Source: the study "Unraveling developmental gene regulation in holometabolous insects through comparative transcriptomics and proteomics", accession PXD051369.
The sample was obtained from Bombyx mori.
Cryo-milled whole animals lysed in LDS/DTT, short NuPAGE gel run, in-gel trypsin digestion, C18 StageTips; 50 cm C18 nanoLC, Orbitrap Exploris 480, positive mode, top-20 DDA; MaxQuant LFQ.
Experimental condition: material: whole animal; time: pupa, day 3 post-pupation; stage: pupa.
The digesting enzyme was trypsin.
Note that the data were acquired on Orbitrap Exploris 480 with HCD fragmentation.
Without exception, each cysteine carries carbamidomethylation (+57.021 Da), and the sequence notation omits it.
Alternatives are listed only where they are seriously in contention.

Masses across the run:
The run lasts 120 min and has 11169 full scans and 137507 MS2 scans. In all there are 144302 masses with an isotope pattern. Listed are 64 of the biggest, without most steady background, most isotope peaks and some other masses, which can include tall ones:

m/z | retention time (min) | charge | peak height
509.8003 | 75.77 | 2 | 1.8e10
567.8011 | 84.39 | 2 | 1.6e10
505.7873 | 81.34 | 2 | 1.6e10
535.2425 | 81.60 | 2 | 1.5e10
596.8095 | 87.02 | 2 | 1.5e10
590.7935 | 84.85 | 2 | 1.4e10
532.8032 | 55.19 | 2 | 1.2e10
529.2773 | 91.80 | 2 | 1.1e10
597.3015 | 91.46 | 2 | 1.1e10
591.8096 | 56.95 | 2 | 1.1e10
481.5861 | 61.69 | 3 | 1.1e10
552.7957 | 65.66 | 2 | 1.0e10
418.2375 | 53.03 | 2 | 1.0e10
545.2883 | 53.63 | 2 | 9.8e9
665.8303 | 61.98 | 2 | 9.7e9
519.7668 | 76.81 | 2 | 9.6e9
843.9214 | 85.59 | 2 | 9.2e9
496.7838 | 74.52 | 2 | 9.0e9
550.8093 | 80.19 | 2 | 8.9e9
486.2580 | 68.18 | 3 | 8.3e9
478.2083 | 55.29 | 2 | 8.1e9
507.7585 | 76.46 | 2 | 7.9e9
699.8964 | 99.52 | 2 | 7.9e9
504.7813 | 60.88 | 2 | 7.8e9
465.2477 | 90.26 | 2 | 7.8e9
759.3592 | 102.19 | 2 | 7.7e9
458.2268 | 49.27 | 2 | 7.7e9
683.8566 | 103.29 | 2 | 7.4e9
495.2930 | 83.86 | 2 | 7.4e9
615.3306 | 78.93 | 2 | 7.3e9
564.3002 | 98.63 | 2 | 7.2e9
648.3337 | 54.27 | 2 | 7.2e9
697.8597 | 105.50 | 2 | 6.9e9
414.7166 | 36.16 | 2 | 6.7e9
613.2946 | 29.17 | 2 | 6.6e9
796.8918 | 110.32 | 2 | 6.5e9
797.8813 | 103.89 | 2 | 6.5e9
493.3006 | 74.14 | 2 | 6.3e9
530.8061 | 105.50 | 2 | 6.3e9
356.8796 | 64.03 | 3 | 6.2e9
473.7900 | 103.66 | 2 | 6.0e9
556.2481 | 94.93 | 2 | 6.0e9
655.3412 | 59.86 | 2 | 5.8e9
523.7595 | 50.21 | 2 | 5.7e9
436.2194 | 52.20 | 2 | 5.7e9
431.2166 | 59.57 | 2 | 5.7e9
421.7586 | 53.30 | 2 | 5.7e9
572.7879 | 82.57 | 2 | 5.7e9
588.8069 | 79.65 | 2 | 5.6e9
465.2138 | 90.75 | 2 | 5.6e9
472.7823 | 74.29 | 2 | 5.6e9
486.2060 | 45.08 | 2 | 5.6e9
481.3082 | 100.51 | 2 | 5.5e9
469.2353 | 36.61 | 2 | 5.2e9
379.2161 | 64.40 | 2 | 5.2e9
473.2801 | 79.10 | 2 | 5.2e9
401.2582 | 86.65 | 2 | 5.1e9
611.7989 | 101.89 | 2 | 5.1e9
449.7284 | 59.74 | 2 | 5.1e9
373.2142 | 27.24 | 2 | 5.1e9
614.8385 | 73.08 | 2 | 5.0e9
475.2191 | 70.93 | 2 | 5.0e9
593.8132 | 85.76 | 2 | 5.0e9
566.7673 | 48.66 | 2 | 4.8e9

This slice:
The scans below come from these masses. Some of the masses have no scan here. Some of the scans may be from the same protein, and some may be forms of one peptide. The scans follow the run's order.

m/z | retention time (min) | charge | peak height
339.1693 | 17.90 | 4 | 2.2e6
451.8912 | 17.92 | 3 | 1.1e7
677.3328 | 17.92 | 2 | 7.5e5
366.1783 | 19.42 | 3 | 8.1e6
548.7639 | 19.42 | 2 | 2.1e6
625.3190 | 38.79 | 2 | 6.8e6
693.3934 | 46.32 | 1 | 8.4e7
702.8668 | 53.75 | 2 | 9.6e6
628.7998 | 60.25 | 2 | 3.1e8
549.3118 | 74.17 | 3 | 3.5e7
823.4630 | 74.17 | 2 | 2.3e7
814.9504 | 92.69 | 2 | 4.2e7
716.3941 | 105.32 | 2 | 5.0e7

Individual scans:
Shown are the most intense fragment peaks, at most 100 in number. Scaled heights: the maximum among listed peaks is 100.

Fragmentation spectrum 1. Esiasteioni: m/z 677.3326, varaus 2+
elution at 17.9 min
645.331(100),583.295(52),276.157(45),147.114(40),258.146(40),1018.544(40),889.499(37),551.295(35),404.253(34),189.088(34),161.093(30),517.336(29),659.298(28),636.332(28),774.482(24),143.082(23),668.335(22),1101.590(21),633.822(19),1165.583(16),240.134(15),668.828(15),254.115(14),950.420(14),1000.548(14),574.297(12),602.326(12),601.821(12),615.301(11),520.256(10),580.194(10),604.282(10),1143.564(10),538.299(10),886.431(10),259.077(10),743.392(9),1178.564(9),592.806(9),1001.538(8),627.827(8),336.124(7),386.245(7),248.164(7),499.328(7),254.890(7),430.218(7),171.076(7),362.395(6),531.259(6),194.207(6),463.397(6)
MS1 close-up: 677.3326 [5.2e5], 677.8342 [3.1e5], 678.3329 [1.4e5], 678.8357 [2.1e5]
Ranking:
  STM(ox)EDEKLKEK, confident, 99%
From: Heat shock 70 kDa protein cognate 4 (BmHSC70-4, Q8N0P2)
Matched peaks: 147.11 y1; 161.09 a2; 171.08 b2-H2O; 189.09 b2; 258.15 y2-H2O; 276.16 y2; 336.12 b3; 386.25 y3-H2O; 404.25 y3; 499.33 y4-H2O; 517.34 y4; 551.30 y9-CH4SO^2; 580.19 b5; 583.30 y9^2; 601.82 y10-CH4SO^2; 602.33 y10-CH4SO^2 isotope; 604.28 b10^2; 633.82 y10^2; 668.34 precursor-H2O^2; 668.83 precursor-NH3^2; 774.48 y6; 889.50 y7; 950.42 b8; 1018.54 y8; 1101.59 y9-CH4SO; 1143.56 b10-CH4SO; 1165.58 y9

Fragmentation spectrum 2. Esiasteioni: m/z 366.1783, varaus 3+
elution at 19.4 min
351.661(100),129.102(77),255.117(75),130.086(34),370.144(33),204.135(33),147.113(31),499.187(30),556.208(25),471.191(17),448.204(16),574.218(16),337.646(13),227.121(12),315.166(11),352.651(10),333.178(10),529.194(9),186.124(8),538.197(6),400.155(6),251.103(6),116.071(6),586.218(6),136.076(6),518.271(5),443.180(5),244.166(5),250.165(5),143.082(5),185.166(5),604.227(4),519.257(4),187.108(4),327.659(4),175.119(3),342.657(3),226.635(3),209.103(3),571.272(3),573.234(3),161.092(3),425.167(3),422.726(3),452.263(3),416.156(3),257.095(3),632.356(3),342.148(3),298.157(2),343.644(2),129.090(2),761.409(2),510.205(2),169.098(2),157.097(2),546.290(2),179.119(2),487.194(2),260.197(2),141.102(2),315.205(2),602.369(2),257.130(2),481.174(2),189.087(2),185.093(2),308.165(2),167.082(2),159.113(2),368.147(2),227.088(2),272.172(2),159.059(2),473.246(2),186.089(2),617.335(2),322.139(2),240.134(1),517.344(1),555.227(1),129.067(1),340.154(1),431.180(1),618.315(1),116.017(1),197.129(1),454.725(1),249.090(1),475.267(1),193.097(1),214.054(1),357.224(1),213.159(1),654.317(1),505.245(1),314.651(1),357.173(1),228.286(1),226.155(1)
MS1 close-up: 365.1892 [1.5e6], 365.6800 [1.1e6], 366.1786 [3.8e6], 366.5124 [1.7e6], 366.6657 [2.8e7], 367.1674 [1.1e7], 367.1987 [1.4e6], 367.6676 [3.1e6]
Compared with scan 1, this peptide measures about 257.14 Da lighter. The peaks in common include scan 1's b2 and y1. Shifted by that mass, divided by the ion's charge: scan 1's y4 to 260.20 (y2 here), y6 to 517.34 (y4 here), y7 to 632.36 (y5 here), y8 to 761.41 (y6 here), y9^2 to 454.73 (y7^2 here).
Ranking:
  STM(ox)EDEKLK, probable, 90%
From: Heat shock 70 kDa protein cognate 4 (BmHSC70-4, Q8N0P2)
Matched peaks: 129.10 y1-H2O; 130.09 y1-NH3; 147.11 y1; 161.09 a2; 189.09 b2; 250.17 y4-H2O^2; 260.20 y2; 308.17 y5-NH3^2; 422.73 y7-CH4SO^2; 454.73 y7^2; 473.25 y8-CH4SO^2; 505.25 y8^2; 517.34 y4; 632.36 y5; 761.41 y6

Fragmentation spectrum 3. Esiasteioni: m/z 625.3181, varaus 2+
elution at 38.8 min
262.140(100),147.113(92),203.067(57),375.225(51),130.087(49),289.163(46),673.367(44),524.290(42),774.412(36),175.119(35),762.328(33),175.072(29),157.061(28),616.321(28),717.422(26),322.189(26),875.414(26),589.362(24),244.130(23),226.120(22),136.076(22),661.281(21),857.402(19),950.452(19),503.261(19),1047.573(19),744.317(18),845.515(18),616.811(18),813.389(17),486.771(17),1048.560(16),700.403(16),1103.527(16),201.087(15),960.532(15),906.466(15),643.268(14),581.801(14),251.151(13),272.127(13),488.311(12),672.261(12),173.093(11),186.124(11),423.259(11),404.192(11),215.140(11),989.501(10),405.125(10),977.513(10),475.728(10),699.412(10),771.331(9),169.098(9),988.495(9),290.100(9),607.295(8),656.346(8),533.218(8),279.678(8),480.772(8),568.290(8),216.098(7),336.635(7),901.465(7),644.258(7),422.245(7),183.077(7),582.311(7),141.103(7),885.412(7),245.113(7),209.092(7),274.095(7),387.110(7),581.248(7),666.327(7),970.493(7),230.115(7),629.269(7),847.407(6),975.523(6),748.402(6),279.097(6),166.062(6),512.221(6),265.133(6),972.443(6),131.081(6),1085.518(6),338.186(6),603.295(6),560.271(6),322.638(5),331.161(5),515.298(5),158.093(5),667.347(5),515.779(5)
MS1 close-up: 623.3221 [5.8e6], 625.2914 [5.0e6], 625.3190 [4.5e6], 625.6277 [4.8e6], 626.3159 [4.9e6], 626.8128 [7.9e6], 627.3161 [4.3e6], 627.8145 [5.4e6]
Ranking:
  SDSDKQTILDK, confident, 99%
From: Heat shock 70 kDa protein cognate 4 (BmHSC70-4, Q8N0P2)
Matched peaks: 130.09 y1-NH3; 147.11 y1; 175.07 a2; 203.07 b2; 215.14 TI internal; 230.12 QT internal; 244.13 y2-H2O; 245.11 y2-NH3; 262.14 y2; 290.10 b3; 331.16 SDK internal; 375.23 y3; 387.11 b4-H2O; 405.13 b4; 423.26 y7^2; 480.77 y8^2; 488.31 y4; 515.78 y9-NH3^2; 524.29 y9^2; 533.22 b5; 581.80 y10^2; 589.36 y5; 616.32 precursor-H2O^2; 616.81 precursor-NH3^2; 643.27 b6-H2O; 644.26 b6-NH3; 661.28 b6; 699.41 y6-H2O; 717.42 y6; 744.32 b7-H2O; 762.33 b7; 845.52 y7; 857.40 b8-H2O; 875.41 b8; 960.53 y8; 970.49 b9-H2O; 988.50 b9; 989.50 b9 isotope; 1047.57 y9; 1085.52 b10-H2O; 1103.53 b10

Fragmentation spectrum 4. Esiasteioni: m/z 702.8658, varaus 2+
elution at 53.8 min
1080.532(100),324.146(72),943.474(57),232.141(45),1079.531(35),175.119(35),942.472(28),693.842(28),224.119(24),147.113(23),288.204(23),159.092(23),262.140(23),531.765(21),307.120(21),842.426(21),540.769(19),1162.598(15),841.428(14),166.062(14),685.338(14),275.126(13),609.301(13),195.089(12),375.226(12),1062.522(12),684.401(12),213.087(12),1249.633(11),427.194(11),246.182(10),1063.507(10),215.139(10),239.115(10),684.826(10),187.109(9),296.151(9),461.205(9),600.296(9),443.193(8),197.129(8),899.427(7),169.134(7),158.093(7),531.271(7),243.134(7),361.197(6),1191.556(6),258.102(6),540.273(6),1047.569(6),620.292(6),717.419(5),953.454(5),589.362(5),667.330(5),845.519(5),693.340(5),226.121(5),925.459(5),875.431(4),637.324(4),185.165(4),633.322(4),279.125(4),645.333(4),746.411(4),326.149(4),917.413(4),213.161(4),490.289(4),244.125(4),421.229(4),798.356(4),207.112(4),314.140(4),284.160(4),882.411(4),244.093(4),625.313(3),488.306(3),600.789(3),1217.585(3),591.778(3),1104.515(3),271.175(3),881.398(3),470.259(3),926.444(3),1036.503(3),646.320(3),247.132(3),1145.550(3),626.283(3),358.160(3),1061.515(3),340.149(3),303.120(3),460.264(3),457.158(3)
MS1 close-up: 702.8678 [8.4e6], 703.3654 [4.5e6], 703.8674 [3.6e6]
Ranking:
  (ac)-ISDSDKQTILDK, possible, 40%
  something else, possible, 60%
From: Heat shock 70 kDa protein cognate 4 (BmHSC70-4, Q8N0P2), if the peptide is right
Matched peaks: 147.11 y1; 215.14 a2; 243.13 b2; 244.13 y2-H2O; 262.14 y2; 340.15 b3-H2O; 358.16 b3; 375.23 y3; 488.31 y4; 589.36 y5; 625.31 y11^2; 717.42 y6; 798.36 b7-H2O; 845.52 y7; 899.43 b8-H2O; 917.41 b8; 1047.57 y9; 1145.55 y10-NH3; 1162.60 y10; 1249.63 y11

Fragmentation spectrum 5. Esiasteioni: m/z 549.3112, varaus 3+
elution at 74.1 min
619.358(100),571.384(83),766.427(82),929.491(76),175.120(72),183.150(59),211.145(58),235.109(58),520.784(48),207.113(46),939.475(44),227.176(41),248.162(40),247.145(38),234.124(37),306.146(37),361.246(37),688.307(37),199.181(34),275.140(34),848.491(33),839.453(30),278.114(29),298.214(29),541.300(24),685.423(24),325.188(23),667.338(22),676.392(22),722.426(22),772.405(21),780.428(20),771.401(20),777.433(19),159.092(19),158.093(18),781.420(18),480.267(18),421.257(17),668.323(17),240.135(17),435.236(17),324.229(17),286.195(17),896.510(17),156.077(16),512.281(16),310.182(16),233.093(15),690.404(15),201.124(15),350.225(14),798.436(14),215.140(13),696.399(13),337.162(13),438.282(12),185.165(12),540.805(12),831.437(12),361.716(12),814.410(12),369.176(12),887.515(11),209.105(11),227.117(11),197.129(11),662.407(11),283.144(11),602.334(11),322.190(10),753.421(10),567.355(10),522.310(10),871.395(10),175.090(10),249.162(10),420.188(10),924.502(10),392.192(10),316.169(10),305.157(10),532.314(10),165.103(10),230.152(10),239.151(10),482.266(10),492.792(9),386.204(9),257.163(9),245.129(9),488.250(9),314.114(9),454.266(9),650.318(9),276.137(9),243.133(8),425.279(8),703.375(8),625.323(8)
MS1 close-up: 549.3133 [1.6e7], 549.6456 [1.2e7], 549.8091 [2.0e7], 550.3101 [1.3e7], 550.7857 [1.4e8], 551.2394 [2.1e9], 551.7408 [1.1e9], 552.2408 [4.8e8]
Ranking:
  QKELEGIYNPIITK, confident, 99%
From: Heat shock 70 kDa protein cognate 4 (BmHSC70-4, Q8N0P2)
Matched peaks: 230.15 y2-H2O; 239.15 b2-H2O; 240.14 b2-NH3; 248.16 y2; 257.16 b2; 286.20 y5^2; 361.25 y3; 369.18 b3-NH3; 386.20 b3; 482.27 b4-NH3; 571.38 y5; 667.34 b6-H2O; 668.32 b6-NH3; 685.42 y6; 780.43 b7-H2O; 781.42 b7-NH3; 798.44 b7; 848.49 y7

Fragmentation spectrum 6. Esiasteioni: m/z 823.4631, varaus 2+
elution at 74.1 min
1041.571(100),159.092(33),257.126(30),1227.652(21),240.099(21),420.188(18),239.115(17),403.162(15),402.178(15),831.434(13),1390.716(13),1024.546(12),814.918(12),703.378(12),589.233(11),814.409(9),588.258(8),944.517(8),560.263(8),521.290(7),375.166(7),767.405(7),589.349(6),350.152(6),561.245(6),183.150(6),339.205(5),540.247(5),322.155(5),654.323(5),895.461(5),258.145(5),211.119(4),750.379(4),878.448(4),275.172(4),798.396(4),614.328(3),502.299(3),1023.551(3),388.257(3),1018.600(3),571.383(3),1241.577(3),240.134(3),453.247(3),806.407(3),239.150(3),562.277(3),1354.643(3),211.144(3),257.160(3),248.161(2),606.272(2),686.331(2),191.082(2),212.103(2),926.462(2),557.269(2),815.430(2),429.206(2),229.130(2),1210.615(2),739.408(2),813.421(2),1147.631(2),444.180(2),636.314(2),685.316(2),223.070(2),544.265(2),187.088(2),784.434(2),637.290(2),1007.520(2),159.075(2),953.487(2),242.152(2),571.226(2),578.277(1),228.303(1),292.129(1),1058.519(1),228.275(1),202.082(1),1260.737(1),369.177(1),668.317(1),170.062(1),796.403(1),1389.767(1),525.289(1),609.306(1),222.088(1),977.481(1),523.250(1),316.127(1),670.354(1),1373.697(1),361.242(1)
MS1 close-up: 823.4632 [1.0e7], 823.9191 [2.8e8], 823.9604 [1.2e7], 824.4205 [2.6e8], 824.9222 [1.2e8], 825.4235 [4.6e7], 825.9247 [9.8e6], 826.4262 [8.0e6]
The same neutral mass as scan 5, at another charge and at about the same time. The peaks in common include that scan's b2, y2, y3 and y5.
Ranking:
  QKELEGIYNPIITK, probable, 90%
From: Heat shock 70 kDa protein cognate 4 (BmHSC70-4, Q8N0P2)
Matched peaks: 239.15 b2-H2O; 240.13 b2-NH3; 248.16 y2; 257.16 b2; 361.24 y3; 369.18 b3-NH3; 571.38 y5; 578.28 b10-NH3^2; 668.32 b6-NH3; 1018.60 y9; 1058.52 b9-NH3; 1147.63 y10; 1260.74 y11; 1389.77 y12
Further peaks fit a co-eluting peptide: QQYWPIQNSNLQK, 2+, precursor 823.92. Ions: 257.13 b2; 275.17 y2; 388.26 y3; 420.19 b3; 502.30 y4; 606.27 b4; 703.38 y6; 831.43 y7; 944.52 y8; 1041.57 y9; 1227.65 y10; 1390.72 y11

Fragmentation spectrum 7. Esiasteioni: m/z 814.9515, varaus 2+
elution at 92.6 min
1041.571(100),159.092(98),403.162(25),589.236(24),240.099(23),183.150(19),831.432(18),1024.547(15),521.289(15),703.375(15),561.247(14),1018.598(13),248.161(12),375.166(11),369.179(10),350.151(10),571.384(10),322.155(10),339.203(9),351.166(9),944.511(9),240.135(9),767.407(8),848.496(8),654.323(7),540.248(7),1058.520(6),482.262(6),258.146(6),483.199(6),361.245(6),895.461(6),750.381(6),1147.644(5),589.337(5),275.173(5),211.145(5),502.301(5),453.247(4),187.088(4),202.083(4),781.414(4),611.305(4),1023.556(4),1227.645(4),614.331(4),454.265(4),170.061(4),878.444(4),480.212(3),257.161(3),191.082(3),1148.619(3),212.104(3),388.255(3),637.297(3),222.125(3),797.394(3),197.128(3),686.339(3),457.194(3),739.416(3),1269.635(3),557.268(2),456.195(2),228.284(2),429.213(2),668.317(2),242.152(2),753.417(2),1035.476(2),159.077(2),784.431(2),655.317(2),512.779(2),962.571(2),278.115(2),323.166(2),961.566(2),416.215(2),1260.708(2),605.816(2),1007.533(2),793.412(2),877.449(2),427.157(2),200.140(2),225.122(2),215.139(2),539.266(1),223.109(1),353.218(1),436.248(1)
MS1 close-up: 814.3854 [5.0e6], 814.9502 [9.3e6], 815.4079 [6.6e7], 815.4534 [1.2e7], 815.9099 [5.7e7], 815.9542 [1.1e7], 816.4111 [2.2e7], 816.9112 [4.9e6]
Relative to scan 6, this peptide measures about 17.02 Da lighter. Shared peaks include scan 6's y2, y3, y5, y9 and y10. Moved by the same mass: that scan's b2 to 240.14.
Ranking:
  (pyro)-QKELEGIYNPIITK, confident, 98%
From: Heat shock 70 kDa protein cognate 4 (BmHSC70-4, Q8N0P2)
Matched peaks: 222.13 b2-H2O; 223.11 b2-NH3; 240.14 b2; 248.16 y2; 351.17 b3-H2O; 361.25 y3; 369.18 b3; 454.27 a4; 482.26 b4; 571.38 y5; 611.31 b5; 753.42 a7; 781.41 b7; 848.50 y7; 961.57 y8; 962.57 y8 isotope; 1018.60 y9; 1058.52 b9; 1147.64 y10

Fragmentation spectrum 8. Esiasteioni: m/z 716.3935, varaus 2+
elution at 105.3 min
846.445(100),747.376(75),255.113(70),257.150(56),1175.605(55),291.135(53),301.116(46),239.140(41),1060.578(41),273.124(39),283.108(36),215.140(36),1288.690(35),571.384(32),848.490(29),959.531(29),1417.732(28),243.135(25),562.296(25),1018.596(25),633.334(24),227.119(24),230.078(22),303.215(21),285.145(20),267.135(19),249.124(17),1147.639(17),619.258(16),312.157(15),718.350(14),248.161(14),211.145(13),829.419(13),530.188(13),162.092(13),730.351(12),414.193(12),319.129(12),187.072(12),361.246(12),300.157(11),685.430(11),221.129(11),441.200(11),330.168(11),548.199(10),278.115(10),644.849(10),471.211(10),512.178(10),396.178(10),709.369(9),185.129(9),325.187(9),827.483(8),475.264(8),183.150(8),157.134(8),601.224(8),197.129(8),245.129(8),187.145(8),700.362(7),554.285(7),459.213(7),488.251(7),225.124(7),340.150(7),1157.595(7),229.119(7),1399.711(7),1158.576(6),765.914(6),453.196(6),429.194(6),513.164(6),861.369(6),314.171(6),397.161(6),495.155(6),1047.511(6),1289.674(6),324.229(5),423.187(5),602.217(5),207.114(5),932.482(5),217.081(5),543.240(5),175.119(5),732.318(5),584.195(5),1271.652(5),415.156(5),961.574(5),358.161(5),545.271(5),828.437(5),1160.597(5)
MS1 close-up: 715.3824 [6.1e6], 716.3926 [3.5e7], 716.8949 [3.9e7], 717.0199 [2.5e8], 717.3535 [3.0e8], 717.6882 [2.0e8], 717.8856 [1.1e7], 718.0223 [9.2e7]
Against scan 6, this peptide measures about 214.14 Da lighter. Recurring here: scan 6's y2, y3, y5, y9 and y10.
Ranking:
  (ac)-ELEGIYNPIITK, possible, 60%
  something else, possible, 40%
From: Heat shock 70 kDa protein cognate 4 (BmHSC70-4, Q8N0P2), if the peptide is right
Matched peaks: 248.16 y2; 257.15 a2; 267.14 b2-H2O; 285.15 b2; 361.25 y3; 396.18 b3-H2O; 414.19 b3; 453.20 b4-H2O; 471.21 b4; 571.38 y5; 685.43 y6; 848.49 y7; 961.57 y8; 1018.60 y9; 1147.64 y10

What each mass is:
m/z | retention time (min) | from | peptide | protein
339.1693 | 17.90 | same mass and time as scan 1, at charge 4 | STM(ox)EDEKLKEK | BmHSC70-4
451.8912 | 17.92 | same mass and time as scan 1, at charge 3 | STM(ox)EDEKLKEK | BmHSC70-4
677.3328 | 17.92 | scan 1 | STM(ox)EDEKLKEK | BmHSC70-4
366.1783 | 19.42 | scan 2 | STM(ox)EDEKLK | BmHSC70-4
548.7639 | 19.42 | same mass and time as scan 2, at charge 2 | STM(ox)EDEKLK | BmHSC70-4
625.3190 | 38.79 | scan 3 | SDSDKQTILDK | BmHSC70-4
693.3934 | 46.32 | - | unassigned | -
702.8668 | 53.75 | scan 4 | (ac)-ISDSDKQTILDK (only a guess) | BmHSC70-4, if the peptide is right
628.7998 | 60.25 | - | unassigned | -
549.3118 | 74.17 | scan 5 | QKELEGIYNPIITK | BmHSC70-4
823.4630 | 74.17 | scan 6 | QKELEGIYNPIITK | BmHSC70-4
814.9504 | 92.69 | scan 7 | (pyro)-QKELEGIYNPIITK | BmHSC70-4
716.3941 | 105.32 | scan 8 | (ac)-ELEGIYNPIITK (uncertain) | BmHSC70-4, if the peptide is right

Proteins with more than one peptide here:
- Scans 1, 2, 3, 5, 6 and 7: 4 peptides of Heat shock 70 kDa protein cognate 4 (BmHSC70-4, Q8N0P2). These scans cover residues 551-561, 563-573 and 596-609 of its 649 residues. Scans 4 and 8 may belong here too.